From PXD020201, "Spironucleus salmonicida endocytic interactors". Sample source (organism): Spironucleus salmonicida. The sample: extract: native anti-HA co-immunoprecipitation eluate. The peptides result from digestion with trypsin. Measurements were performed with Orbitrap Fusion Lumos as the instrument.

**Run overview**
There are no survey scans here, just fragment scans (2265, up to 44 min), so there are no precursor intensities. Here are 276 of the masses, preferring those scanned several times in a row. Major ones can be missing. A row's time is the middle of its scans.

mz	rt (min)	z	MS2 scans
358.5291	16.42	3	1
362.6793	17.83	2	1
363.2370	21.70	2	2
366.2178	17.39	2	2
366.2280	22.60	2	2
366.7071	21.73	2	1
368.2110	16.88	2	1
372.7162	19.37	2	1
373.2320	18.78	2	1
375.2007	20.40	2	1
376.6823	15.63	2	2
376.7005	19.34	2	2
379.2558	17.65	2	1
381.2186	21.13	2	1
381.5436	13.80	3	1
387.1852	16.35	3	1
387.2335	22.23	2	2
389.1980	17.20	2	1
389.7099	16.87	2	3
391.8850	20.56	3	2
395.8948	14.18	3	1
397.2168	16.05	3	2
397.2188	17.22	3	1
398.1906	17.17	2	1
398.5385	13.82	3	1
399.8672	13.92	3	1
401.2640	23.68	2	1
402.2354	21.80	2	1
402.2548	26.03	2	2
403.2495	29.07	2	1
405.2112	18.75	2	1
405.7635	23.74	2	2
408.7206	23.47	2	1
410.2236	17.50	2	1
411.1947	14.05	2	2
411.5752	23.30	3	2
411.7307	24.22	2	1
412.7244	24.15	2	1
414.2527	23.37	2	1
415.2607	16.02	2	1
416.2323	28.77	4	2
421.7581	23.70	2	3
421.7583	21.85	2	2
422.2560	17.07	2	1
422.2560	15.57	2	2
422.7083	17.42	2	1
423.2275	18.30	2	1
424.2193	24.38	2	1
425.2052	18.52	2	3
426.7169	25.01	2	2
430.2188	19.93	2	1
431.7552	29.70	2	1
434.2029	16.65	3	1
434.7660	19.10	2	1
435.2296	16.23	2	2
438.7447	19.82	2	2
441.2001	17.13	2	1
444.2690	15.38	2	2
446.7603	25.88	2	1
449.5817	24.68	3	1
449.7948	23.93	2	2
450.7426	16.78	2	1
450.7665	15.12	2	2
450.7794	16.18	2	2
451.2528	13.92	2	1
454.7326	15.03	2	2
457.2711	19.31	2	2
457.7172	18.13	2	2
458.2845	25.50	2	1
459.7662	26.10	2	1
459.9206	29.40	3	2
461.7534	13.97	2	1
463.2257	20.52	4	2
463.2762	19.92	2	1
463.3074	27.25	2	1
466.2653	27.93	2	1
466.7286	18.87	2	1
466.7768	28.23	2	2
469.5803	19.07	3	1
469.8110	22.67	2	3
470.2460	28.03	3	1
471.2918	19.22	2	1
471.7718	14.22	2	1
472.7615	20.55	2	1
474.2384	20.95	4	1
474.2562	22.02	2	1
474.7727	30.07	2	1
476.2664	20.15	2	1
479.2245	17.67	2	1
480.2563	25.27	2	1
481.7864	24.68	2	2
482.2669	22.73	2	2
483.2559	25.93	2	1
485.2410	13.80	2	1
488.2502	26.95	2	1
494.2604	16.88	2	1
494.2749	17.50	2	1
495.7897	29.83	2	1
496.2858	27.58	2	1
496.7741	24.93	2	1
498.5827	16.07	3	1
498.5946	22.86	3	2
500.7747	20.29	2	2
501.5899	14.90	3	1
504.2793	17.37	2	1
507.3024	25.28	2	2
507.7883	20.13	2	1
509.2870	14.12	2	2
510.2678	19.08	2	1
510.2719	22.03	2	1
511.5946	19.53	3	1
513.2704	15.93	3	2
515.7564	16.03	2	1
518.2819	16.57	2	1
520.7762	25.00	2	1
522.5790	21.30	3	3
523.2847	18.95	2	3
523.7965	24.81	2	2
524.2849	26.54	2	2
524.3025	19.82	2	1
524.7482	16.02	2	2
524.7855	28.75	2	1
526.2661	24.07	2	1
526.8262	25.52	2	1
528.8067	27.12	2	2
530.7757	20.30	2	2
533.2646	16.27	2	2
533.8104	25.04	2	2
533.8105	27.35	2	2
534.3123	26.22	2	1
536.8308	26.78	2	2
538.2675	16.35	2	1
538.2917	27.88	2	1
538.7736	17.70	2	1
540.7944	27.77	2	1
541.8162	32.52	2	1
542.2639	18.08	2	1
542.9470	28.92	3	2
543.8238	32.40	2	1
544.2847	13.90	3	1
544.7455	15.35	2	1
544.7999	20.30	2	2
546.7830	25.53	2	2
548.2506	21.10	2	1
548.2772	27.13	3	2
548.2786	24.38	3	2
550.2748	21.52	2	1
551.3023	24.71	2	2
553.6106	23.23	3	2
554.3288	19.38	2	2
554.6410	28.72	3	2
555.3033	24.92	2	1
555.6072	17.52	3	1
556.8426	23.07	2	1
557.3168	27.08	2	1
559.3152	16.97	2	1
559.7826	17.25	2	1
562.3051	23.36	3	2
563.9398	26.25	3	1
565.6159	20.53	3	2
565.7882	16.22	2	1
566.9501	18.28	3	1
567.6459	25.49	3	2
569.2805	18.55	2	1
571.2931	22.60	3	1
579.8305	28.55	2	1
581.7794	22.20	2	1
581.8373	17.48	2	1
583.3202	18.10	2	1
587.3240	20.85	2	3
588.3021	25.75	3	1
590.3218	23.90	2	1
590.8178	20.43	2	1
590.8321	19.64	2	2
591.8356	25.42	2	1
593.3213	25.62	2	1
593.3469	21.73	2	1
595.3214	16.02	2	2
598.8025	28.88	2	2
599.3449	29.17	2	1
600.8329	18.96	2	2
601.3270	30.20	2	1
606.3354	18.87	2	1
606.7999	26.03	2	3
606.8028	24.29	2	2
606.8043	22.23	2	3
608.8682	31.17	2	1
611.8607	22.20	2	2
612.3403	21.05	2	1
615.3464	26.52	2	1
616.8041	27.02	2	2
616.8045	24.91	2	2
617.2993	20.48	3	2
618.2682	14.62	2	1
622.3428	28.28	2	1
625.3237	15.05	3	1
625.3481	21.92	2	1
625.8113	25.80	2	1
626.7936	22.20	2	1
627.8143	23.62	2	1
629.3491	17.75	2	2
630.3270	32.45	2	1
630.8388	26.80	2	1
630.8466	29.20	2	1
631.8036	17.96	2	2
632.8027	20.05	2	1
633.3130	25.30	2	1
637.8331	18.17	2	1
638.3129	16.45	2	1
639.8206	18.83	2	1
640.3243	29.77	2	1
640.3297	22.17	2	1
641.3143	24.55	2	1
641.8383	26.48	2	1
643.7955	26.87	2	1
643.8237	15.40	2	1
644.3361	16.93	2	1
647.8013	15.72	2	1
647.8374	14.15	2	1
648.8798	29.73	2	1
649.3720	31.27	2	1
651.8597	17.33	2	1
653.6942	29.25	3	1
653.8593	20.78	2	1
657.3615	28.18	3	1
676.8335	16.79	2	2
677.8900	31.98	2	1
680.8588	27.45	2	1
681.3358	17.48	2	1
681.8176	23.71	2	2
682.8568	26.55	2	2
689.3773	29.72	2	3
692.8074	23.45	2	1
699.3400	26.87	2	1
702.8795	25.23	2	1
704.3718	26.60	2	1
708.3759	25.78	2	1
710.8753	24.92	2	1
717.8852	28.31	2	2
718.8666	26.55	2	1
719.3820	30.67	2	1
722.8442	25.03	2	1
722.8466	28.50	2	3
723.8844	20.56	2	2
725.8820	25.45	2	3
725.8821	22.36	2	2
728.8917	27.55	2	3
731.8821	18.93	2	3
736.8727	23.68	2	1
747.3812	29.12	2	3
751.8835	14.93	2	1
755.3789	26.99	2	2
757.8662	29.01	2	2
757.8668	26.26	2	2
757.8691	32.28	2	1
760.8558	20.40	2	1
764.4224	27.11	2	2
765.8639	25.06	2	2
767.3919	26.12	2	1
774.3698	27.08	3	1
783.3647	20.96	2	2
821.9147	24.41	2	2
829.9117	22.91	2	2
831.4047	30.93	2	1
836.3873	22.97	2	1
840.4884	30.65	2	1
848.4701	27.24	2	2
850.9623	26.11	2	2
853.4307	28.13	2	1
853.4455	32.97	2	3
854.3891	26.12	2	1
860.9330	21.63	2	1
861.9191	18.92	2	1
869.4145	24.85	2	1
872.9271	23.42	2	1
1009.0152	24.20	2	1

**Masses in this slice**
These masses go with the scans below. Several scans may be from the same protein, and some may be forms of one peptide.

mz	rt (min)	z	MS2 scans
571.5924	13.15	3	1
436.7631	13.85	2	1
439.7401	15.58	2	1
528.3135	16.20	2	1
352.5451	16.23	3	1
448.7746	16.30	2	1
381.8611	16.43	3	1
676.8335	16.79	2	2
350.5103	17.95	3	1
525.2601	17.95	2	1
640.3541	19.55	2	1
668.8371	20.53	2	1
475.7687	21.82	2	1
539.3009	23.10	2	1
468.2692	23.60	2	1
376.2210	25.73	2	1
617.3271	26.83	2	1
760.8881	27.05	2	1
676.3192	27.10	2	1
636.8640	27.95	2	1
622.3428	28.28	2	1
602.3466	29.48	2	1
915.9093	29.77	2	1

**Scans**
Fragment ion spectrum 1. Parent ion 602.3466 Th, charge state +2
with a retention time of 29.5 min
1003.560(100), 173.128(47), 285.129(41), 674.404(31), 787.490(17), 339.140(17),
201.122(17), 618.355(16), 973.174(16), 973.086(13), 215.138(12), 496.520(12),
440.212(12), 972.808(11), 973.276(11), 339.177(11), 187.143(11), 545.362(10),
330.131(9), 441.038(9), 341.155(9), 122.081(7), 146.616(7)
Peak annotations:
y5: 545.362
y6 +E: 674.404
y7 +I: 787.490
y9 +SE: 1003.560
b2 +SI: 201.122
a2: 173.128
Likeliest peptide: SISEIESVVLK 0.90

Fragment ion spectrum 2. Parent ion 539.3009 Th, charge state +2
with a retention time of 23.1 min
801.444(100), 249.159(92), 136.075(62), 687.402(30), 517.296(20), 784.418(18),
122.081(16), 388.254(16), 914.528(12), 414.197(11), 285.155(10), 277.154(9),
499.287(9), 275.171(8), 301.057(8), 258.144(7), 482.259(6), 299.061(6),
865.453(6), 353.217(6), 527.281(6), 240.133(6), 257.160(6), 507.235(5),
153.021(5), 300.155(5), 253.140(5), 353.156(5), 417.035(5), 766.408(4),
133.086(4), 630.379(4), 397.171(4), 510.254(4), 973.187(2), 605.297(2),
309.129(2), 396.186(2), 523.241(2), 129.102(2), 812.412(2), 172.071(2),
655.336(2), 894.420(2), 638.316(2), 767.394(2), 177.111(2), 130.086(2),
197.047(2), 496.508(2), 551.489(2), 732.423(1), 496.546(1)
Peak annotations:
y2 +QK: 275.171
y3 +L: 388.254
y4 +E: 517.296
y5 +I: 630.379
y6 +G: 687.402
y7 +N: 801.444
y8 +I: 914.528
b2 +YI: 277.154
y1-H2O: 129.102
y1-NH3: 130.086
y2-H2O: 257.160
y2-NH3: 258.144
y4-H2O: 499.287
y7-NH3: 784.418
a2: 249.159
int. NG: 172.071
int. ING: 285.155
int. GIE: 300.155
int. NGIE: 414.197
immonium Y: 136.075
Likeliest peptide: YINGIELQK 0.99

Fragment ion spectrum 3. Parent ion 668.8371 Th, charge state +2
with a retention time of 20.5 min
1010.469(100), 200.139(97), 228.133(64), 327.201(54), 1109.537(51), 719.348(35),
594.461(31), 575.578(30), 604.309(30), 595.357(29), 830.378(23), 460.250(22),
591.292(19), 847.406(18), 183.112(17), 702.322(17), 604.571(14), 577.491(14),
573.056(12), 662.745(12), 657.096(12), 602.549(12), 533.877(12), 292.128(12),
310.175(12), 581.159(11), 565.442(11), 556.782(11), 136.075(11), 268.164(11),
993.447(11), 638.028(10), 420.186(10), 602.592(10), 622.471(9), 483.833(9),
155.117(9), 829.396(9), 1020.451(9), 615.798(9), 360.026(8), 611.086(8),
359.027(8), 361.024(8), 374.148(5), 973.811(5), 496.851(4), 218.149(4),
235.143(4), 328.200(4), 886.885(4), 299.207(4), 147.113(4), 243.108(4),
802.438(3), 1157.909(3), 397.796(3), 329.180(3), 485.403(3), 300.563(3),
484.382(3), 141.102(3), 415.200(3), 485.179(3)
Peak annotations:
y1 +K: 147.113
y2 +A: 218.149
y4 +NQ: 460.250
y5 +M: 591.292
y6 +Q: 719.348
y7 +Q: 847.406
y8 +Y: 1010.469
y9 +V: 1109.537
b2 +NL: 228.133
b3 +V: 327.201
y3-NH3: 329.180
y6-NH3: 702.322
y7-NH3: 830.378
y8-NH3: 993.447
b3-NH3: 310.175
a2: 200.139
a3: 299.207
int. NQ: 243.108
int. YQ: 292.128
int. QMN: 374.148
int. YQQ: 420.186
immonium Y: 136.075
Likeliest peptide: NLVYQQMNQAK 0.99

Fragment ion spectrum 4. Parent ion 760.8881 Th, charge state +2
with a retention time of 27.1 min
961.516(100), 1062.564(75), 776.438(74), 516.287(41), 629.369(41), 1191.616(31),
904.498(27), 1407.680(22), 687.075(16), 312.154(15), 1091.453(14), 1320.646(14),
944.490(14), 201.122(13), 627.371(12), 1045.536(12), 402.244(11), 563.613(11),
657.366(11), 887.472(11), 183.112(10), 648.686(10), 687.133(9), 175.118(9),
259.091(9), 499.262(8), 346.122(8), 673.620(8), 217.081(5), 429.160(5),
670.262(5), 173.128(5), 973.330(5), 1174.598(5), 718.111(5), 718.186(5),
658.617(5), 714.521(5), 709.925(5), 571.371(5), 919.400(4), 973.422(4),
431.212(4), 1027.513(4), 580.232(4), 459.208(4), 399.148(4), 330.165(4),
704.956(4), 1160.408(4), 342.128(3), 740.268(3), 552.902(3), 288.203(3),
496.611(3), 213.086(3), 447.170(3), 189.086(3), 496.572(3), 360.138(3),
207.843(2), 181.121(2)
Peak annotations:
y1 +R: 175.118
y2 +L: 288.203
y3 +N: 402.244
y4 +N: 516.287
y5 +L: 629.369
y6 +F: 776.438
y7 +Q: 904.498
y8 +G: 961.516
y9 +T: 1062.564
y10 +E: 1191.616
y11 +E: 1320.646
y12 +S: 1407.680
b2 +IS: 201.122
b3 +E: 330.165
b4 +E: 459.208
y4-NH3: 499.262
y7-NH3: 887.472
y8-NH3: 944.490
y9-NH3: 1045.536
b2-H2O: 183.112
b3-H2O: 312.154
a2: 173.128
a4: 431.212
int. SE-CO: 189.086
int. SE: 217.081
int. EE: 259.091
int. EET-H2O: 342.128
int. SEE: 346.122
int. EET: 360.138
int. SEET: 447.170
Likeliest peptide: ISEETGQFLNNLR 0.99

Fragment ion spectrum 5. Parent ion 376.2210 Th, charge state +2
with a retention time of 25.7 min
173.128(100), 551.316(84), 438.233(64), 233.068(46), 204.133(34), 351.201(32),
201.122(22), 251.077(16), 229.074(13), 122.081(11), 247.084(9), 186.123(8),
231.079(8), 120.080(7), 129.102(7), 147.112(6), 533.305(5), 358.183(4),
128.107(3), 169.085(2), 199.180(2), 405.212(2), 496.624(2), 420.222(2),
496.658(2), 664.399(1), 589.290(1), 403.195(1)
Peak annotations:
y1 +K: 147.112
y2 +G: 204.133
y3 +F: 351.201
y4 +S: 438.233
y5 +I: 551.316
y6 +L: 664.399
b2 +SL: 201.122
y1-H2O: 129.102
y2-H2O: 186.123
y4-H2O: 420.222
y5-H2O: 533.305
a2: 173.128
int. ISFG: 405.212
immonium F: 120.080
Likeliest peptide: SLISFGK 0.99

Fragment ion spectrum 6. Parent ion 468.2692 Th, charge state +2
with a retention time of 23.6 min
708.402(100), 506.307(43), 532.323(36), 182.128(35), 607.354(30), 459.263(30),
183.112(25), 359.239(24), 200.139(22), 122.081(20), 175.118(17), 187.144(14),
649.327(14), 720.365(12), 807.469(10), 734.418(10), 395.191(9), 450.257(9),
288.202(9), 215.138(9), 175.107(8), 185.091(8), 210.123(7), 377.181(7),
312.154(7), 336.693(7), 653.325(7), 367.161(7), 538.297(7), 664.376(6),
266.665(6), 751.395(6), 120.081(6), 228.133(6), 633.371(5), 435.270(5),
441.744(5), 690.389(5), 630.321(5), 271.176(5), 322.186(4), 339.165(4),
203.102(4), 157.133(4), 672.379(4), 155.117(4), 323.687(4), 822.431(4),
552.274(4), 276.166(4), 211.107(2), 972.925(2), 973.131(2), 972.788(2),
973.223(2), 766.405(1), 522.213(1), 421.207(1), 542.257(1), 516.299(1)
Peak annotations:
y1 +R: 175.118
y2 +I: 288.202
y3 +A: 359.239
y4 +F: 506.307
y5 +T: 607.354
y6 +T: 708.402
y7 +V: 807.469
b2 +QV: 228.133
y2-NH3: 271.176
y6-H2O: 690.389
b2-H2O: 210.123
b2-NH3: 211.107
b3-NH3: 312.154
b6-H2O: 630.321
a2: 200.139
parent-H2O²⁺: 459.263
int. TT-CO: 175.107
int. TT-H2O: 185.091
int. TT: 203.102
int. TTFA: 421.207
immonium F: 120.081
Likeliest peptide: QVTTFAIR 0.99

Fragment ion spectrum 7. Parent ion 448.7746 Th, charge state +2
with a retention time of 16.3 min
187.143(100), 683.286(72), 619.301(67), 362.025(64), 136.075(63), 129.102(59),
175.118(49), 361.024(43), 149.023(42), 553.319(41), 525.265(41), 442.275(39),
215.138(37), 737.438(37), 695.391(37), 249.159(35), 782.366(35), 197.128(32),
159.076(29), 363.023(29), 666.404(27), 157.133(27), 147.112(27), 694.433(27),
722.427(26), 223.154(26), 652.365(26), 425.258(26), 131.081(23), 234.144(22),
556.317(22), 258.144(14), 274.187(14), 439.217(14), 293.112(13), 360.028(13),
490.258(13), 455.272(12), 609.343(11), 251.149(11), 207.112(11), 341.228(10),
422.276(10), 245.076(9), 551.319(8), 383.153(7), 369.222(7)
Peak annotations:
y1 +R: 175.118
y4 +PGL: 442.275
y5 +N: 556.317
b3 +ALR: 341.228
b4 +N: 455.272
b6 +PG: 609.343
b7 +L: 722.427
y6-NH3: 695.391
a2: 157.133
a7: 694.433
Likeliest peptide: ALRNPGLR 0.95

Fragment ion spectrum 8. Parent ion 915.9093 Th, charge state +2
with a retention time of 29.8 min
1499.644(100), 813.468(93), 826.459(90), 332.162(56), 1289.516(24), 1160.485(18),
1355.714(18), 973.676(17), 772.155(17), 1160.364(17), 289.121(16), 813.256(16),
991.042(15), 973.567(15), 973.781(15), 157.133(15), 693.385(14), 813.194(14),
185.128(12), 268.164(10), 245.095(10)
Peak annotations:
y10: 1160.485
y11 +E: 1289.516
y13 +PL: 1499.644
b2 +AI: 185.128
b3 +M[Oxidation]: 332.162
b3-CH4SO: 268.164
a2: 157.133
Likeliest peptide: AIM[Oxidation]PLEDFDDSAFESK 0.90

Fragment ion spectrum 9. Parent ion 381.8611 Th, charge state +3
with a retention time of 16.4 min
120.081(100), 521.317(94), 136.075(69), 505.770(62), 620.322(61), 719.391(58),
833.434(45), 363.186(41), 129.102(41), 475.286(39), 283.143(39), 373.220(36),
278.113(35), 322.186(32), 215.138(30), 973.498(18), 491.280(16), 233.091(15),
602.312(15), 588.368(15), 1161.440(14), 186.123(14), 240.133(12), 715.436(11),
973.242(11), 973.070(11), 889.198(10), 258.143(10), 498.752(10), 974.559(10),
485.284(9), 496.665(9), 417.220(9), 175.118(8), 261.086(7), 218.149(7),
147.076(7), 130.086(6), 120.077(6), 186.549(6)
Peak annotations:
y3 +SEK: 363.186
y4 +K: 491.280
y5 +E: 620.322
y6 +V: 719.391
y7 +N: 833.434
y7²⁺: 417.220
y8²⁺ +Y: 498.752
y1-H2O: 129.102
y1-NH3: 130.086
y2-H2O: 258.143
y5-H2O: 602.312
a2: 283.143
int. YN: 278.113
immonium F: 120.081
immonium Y: 136.075
Likeliest peptide: FYNVEKSEK 0.99

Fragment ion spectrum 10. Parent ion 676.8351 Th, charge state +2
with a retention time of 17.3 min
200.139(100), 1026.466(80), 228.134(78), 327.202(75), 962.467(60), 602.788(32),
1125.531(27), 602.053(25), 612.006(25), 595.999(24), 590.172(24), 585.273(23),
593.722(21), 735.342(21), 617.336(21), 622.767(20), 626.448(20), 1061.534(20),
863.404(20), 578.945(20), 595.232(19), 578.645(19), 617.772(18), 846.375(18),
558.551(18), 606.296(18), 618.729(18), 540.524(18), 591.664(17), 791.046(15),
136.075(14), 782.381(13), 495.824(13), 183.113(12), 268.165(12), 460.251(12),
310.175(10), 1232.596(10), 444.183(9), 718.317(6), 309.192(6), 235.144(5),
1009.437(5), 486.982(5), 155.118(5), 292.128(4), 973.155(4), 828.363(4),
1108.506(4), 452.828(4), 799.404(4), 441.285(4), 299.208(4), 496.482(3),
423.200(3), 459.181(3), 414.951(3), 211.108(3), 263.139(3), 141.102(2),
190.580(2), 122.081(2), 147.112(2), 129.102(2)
Against scan 3, the neutral mass is about 16.00 Da heavier. The peaks in common include that scan's b2, b3, y1 and y4. Moved by the same mass: that scan's y6 to 735.342, y7 to 863.404, y8 to 1026.466, y9 to 1125.531.
Peak annotations:
y1 +K: 147.112
y4 +NQA: 460.251
y6 +QM[Oxidation]: 735.342
y7 +Q: 863.404
y8 +Y: 1026.466
y9 +V: 1125.531
b2 +NL: 228.134
b3 +V: 327.202
y1-H2O: 129.102
y6-NH3: 718.317
y7-CH4SO: 799.404
y7-NH3: 846.375
y8-CH4SO: 962.467
y8-NH3: 1009.437
y9-CH4SO: 1061.534
y9-NH3: 1108.506
b2-NH3: 211.108
b3-H2O: 309.192
b3-NH3: 310.175
a2: 200.139
a3: 299.208
int. VY-CO: 235.144
int. VY: 263.139
int. YQ: 292.128
immonium Y: 136.075
Likeliest peptide: NLVYQQM[Oxidation]NQAK 0.99

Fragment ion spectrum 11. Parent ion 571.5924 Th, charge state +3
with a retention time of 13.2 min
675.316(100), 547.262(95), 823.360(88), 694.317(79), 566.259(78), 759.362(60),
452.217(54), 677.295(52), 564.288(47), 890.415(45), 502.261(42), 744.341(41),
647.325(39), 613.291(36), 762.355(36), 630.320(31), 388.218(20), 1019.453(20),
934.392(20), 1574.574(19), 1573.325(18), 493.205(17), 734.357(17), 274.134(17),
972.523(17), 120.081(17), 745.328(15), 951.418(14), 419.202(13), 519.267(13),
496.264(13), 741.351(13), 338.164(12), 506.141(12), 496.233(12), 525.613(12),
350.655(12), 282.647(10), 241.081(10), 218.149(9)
Peak annotations:
y2 +AK: 218.149
y4 +SM[Oxidation]: 452.217
y5 +N: 566.259
y6 +Q: 694.317
y7 +E: 823.360
y8 +Q: 951.418
b3 +FRD: 419.202
b4 +Q: 547.262
b4²⁺: 274.134
b5 +Q: 675.316
b5²⁺: 338.164
b6 +S: 762.355
b7 +Q: 890.415
b8 +E: 1019.453
y4-CH4SO: 388.218
y5-CH4SO: 502.261
y6-CH4SO: 630.320
y6-NH3: 677.295
y7-CH4SO: 759.362
y8-NH3: 934.392
b6-H2O: 744.341
b6-NH3: 745.328
a4: 519.267
a5: 647.325
a6: 734.357
immonium F: 120.081
Likeliest peptide: FRDQQSQEQNSM[Oxidation]AK 0.99

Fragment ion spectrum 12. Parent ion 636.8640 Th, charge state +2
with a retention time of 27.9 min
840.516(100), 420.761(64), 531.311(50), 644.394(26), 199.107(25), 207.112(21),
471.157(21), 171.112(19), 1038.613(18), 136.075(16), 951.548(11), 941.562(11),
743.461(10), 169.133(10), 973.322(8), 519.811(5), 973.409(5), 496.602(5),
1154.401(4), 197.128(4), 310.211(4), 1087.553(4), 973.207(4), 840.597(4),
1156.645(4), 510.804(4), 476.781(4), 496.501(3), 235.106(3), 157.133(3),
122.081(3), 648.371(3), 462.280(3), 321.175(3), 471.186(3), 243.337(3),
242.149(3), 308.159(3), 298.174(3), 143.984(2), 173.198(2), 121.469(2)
Peak annotations:
y3 +SSK: 321.175
y5 +PL: 531.311
y6 +L: 644.394
y7 +V: 743.461
y8 +P: 840.516
y8²⁺: 420.761
y9 +T: 941.562
y10 +P: 1038.613
y10²⁺: 519.811
b2 +AY: 235.106
y9-H2O²⁺: 462.280
y10-H2O²⁺: 510.804
a2: 207.112
int. PV-CO: 169.133
int. PT-CO: 171.112
int. PV: 197.128
int. PT: 199.107
int. TPV: 298.174
int. PVL: 310.211
immonium Y: 136.075
Likeliest peptide: AYPTPVLPLSSK 0.99

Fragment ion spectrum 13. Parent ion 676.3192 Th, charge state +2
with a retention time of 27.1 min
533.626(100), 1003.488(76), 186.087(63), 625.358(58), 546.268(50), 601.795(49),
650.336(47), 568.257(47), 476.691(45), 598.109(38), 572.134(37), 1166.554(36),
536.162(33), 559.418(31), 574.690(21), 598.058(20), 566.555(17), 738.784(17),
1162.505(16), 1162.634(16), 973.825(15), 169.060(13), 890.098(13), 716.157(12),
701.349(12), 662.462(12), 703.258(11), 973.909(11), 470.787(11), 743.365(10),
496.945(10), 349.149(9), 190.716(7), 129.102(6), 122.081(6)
Peak annotations:
y6: 743.365
y8 +PY: 1003.488
y9 +Y: 1166.554
b2 +GQ: 186.087
b3 +Y: 349.149
y1-H2O: 129.102
b2-NH3: 169.060
Likeliest peptide: GQYPYFFNSTK 0.90

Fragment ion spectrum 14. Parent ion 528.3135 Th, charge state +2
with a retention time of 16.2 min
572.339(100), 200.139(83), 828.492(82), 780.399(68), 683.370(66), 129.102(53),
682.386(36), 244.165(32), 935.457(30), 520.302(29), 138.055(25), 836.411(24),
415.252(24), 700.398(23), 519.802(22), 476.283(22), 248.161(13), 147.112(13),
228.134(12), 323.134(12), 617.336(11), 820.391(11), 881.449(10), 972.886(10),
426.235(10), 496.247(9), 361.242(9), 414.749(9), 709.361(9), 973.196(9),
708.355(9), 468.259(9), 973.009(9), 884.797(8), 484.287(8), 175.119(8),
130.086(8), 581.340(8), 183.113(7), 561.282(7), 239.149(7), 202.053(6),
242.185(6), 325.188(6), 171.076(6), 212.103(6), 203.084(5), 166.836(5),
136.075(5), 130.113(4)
Peak annotations:
y1 +K: 147.112
y2 +T: 248.161
y3 +L: 361.242
y5 +PN: 572.339
y6 +Q: 700.398
y7 +K: 828.492
y7²⁺: 414.749
b2 +NL: 228.134
b4 +KQ: 484.287
b5 +P: 581.340
y1-H2O: 129.102
y1-NH3: 130.086
y6-H2O: 682.386
y6-NH3: 683.370
a2: 200.139
parent-NH3²⁺: 519.802
int. PN: 212.103
int. LK: 242.185
int. PNL: 325.188
int. PNLT: 426.235
int. KQPN: 468.259
Likeliest peptide: NLKQPNLTK 0.99

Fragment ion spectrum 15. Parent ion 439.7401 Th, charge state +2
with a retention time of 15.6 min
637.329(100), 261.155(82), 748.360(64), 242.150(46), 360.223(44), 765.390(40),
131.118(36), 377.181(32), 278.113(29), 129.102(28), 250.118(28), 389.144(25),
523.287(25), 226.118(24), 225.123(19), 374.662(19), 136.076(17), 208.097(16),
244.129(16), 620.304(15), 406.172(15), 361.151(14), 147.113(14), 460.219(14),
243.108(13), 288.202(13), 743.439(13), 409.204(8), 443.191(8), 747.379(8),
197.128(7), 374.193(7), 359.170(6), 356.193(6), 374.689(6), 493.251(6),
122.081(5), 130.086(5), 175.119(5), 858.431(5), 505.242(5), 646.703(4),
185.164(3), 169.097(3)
Peak annotations:
y1 +K: 147.113
y2 +N: 261.155
y3 +V: 360.223
y4 +Y: 523.287
y5 +N: 637.329
y6 +Q: 765.390
b2 +LQ: 242.150
b3 +N: 356.193
y1-H2O: 129.102
y1-NH3: 130.086
y2-NH3: 244.129
y5-NH3: 620.304
y6-NH3: 748.360
b2-NH3: 225.123
int. QN: 243.108
int. NY-CO: 250.118
int. NY: 278.113
int. NYV: 377.181
int. QNY: 406.172
int. QNYV: 505.242
immonium Y: 136.076
Likeliest peptide: LQNYVNK 0.99

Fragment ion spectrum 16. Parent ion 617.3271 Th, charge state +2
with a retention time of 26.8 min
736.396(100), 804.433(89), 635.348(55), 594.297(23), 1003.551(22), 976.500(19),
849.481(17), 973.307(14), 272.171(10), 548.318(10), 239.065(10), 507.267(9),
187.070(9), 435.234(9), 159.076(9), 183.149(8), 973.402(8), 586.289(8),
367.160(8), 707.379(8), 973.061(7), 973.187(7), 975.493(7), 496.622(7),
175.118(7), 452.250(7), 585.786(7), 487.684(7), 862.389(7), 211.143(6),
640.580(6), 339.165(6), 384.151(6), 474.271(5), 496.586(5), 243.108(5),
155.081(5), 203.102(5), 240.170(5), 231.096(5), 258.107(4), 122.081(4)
Peak annotations:
y1 +R: 175.118
y2 +P: 272.171
y3 +Y: 435.234
y4 +L: 548.318
y5 +S: 635.348
y6 +T: 736.396
y7 +L: 849.481
y9 +GP: 1003.551
b2 +ET: 231.096
b4-H2O: 367.160
a2: 203.102
int. GP: 155.081
int. TG: 159.076
int. PL-CO: 183.149
int. PL: 211.143
Likeliest peptide: ETGPLTSLYPR 0.99
Probably mixed in: DAAGNPLSGFQR, charge 2, m/z 616.80; its peaks: b2 187.070, b3 258.107, y4 507.267, y5 594.297, y6 707.379, y7 804.433, y9 975.493

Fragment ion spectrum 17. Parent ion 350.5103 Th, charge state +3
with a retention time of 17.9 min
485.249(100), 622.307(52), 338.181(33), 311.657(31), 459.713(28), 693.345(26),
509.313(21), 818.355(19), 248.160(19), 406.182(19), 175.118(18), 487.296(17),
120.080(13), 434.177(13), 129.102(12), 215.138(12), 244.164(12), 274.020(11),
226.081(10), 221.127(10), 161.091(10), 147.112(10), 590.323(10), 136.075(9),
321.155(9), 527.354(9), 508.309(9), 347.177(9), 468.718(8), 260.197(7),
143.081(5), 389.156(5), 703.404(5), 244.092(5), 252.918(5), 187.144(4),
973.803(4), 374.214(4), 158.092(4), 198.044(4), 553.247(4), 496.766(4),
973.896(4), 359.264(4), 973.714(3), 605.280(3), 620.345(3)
Peak annotations:
y1 +R: 175.118
y2 +Y: 338.181
y3 +F: 485.249
y4 +H: 622.307
y4²⁺: 311.657
y5 +A: 693.345
y5²⁺: 347.177
y7²⁺ +EN: 468.718
y1-NH3: 158.092
y2-NH3: 321.155
y4-NH3: 605.280
y7-H2O²⁺: 459.713
a2: 215.138
int. EN-H2O: 226.081
int. EN: 244.092
immonium F: 120.080
immonium Y: 136.075
Likeliest peptide: LENAHFYR 0.99

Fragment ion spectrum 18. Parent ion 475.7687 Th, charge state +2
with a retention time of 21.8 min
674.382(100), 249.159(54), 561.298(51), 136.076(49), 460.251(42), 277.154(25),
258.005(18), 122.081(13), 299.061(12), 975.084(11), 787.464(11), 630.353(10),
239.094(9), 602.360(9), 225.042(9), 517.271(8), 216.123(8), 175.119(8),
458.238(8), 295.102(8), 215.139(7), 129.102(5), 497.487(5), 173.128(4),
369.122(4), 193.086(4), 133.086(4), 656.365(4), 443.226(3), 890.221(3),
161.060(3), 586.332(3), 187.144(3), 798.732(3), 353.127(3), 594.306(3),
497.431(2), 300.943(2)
Peak annotations:
y1 +R: 175.119
y4 +PST: 460.251
y5 +T: 561.298
y6 +I: 674.382
y7 +L: 787.464
b2 +YL: 277.154
y4-NH3: 443.226
y6-H2O: 656.365
a2: 249.159
int. IT-CO: 187.144
int. IT: 215.139
immonium Y: 136.076
Likeliest peptide: YLITPSTR 0.99

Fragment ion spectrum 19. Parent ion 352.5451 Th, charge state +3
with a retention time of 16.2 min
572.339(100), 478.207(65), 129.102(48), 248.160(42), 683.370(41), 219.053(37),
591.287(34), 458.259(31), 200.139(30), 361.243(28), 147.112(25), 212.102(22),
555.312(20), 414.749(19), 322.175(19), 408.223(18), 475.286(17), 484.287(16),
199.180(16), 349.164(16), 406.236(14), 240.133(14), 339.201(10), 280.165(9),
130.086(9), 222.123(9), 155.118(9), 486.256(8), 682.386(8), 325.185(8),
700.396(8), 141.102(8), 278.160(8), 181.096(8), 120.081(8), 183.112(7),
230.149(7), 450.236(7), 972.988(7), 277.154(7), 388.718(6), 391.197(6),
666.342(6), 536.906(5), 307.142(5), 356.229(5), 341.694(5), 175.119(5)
The same neutral mass as scan 14, in a different charge state and at about the same time. Shared peaks include that scan's b4, y1, y2, y3, y5, y6 and y7²⁺.
Peak annotations:
y1 +K: 147.112
y2 +T: 248.160
y3 +L: 361.243
y4 +N: 475.286
y5 +P: 572.339
y6 +Q: 700.396
y7²⁺ +K: 414.749
b3 +NLK: 356.229
b4 +Q: 484.287
y1-H2O: 129.102
y1-NH3: 130.086
y2-H2O: 230.149
y4-NH3: 458.259
y5-NH3: 555.312
y5-NH3²⁺: 278.160
y6-H2O: 682.386
y6-NH3: 683.370
y6-H2O²⁺: 341.694
y7-NH3²⁺: 406.236
b3-NH3: 339.201
a2: 200.139
int. PN: 212.102
int. PNL: 325.185
Likeliest peptide: NLKQPNLTK 0.99

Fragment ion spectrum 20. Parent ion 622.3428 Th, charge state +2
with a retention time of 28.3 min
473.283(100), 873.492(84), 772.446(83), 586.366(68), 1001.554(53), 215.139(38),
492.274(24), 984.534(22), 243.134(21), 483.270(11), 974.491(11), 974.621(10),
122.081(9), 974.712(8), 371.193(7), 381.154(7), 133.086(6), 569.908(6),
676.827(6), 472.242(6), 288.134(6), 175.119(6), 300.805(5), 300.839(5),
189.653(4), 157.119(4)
Peak annotations:
y1 +R: 175.119
y4 +GQI: 473.283
y5 +L: 586.366
y6 +W: 772.446
y7 +T: 873.492
y8 +Q: 1001.554
b2 +LE: 243.134
b3 +Q: 371.193
b4 +T: 472.242
y8-NH3: 984.534
y8-H2O²⁺: 492.274
a2: 215.139
int. TW: 288.134
Likeliest peptide: LEQTWLGQIR 0.99

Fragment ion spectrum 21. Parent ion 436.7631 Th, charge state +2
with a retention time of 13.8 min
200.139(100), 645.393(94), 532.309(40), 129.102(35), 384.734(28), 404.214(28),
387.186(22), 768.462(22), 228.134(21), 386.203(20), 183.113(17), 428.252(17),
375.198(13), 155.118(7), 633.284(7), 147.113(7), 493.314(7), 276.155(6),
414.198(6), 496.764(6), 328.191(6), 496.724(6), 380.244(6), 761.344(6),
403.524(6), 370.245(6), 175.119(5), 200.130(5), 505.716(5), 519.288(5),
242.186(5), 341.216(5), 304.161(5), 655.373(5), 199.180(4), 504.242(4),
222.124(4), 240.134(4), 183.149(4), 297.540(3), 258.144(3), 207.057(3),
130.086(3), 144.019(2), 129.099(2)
Peak annotations:
y1 +K: 147.113
y2 +E: 276.155
y3 +Q: 404.214
y4 +K: 532.309
y5 +I: 645.393
b2 +NI: 228.134
b3 +I: 341.216
y1-H2O: 129.102
y1-NH3: 130.086
y2-H2O: 258.144
y3-H2O: 386.203
y3-NH3: 387.186
a2: 200.139
parent-NH3²⁺: 428.252
int. IK: 242.186
int. IKQ: 370.245
Likeliest peptide: NIIKQEK 0.95

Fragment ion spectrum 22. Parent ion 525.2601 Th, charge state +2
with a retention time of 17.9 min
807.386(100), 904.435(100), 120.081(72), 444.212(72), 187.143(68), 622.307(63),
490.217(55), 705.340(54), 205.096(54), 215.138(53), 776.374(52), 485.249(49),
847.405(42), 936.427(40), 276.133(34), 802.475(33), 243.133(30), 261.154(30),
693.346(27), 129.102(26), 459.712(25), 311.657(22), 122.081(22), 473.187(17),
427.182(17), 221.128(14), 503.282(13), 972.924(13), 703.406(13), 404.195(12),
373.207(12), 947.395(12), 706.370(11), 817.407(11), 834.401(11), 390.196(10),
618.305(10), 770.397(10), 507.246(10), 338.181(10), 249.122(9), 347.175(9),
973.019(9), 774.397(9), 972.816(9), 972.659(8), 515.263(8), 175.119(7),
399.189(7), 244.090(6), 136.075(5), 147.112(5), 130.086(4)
Same neutral mass as scan 17, in a different charge state and at about the same time. Shared peaks include that scan's y1, y2, y3, y4, y4²⁺, y5 and y5²⁺.
Peak annotations:
y1 +R: 175.119
y2 +Y: 338.181
y3 +F: 485.249
y4 +H: 622.307
y4²⁺: 311.657
y5 +A: 693.346
y5²⁺: 347.175
y6 +N: 807.386
y6²⁺: 404.195
y7 +E: 936.427
b2 +LE: 243.133
y7-H2O²⁺: 459.712
a2: 215.138
immonium F: 120.081
immonium Y: 136.075
Likeliest peptide: LENAHFYR 0.99

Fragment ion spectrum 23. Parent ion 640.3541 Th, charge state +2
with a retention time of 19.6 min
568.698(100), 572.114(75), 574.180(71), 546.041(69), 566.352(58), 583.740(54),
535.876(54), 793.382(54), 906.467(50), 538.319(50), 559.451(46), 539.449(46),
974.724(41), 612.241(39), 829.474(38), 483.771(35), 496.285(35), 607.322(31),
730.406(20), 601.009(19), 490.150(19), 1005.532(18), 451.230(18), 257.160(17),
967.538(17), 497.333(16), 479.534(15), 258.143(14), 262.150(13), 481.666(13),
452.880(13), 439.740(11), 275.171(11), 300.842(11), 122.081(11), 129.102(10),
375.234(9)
Peak annotations:
y2 +QK: 275.171
y6: 730.406
y7 +V: 829.474
y8²⁺ +H: 483.771
b4: 451.230
b7 +VQD: 793.382
b8 +I: 906.467
b9 +V: 1005.532
y1-H2O: 129.102
y2-H2O: 257.160
y2-NH3: 258.143
Likeliest peptide: LAEHVQDIVQK 0.99

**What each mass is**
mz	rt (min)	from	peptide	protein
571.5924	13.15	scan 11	FRDQQSQEQNSM[Oxidation]AK	Dynein heavy chain (V6LJN2)
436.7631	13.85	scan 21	NIIKQEK	Dynein heavy chain (V6LJN2)
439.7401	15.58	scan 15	LQNYVNK	Dynein heavy chain (V6LJN2)
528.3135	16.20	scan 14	NLKQPNLTK	Dynein heavy chain (V6LJN2)
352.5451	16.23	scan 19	NLKQPNLTK	Dynein heavy chain (V6LJN2)
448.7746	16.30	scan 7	ALRNPGLR	Dynein heavy chain (V6LJN2)
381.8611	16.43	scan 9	FYNVEKSEK	Dynein heavy chain (V6LJN2)
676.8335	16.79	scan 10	NLVYQQM[Oxidation]NQAK	Dynein heavy chain (V6LJN2)
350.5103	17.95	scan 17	LENAHFYR	Dynein heavy chain (V6LJN2)
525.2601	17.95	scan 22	LENAHFYR	Dynein heavy chain (V6LJN2)
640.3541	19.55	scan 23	LAEHVQDIVQK	Dynein heavy chain (V6LJN2)
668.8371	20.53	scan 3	NLVYQQMNQAK	Dynein heavy chain (V6LJN2)
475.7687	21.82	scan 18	YLITPSTR	Dynein heavy chain (V6LJN2)
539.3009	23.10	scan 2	YINGIELQK	Dynein heavy chain (V6LJN2)
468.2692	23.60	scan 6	QVTTFAIR	Dynein heavy chain (V6LJN2)
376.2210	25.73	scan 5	SLISFGK	Dynein heavy chain (V6LJN2)
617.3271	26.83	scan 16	ETGPLTSLYPR	Dynein heavy chain (A0A9P8S0S9)
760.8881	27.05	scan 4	ISEETGQFLNNLR	Dynein heavy chain (V6LJN2)
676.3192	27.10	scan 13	GQYPYFFNSTK	Dynein heavy chain (A0A9P8S0S9)
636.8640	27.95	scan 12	AYPTPVLPLSSK	Dynein heavy chain (V6LJN2)
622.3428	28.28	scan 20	LEQTWLGQIR	Dynein heavy chain (V6LJN2)
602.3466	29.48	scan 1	SISEIESVVLK	Dynein heavy chain (V6LJN2)
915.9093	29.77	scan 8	AIM[Oxidation]PLEDFDDSAFESK	Dynein heavy chain (V6LJN2)

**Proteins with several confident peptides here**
- Scans 1, 2, 3, 4, 5, 6, 7, 8, 9, 10, 11, 12, 14, 15, 17, 18, 19, 20, 21, 22 and 23: 18 peptides of Dynein heavy chain (SS50377_15593, V6LJN2). These scans cover residues 77-92, 163-170, 179-185, 286-294, 298-305, 405-416, 438-447, 482-497, 686-703, 806-816, 849-859, 964-977, 985-992, 1128-1135 and 1142-1163 of its 4677 residues.
- Scans 13 and 16: 2 peptides of Dynein heavy chain (SS50377_21514, A0A9P8S0S9). These scans cover residues 895-905 and 1804-1814 of its 2170 residues.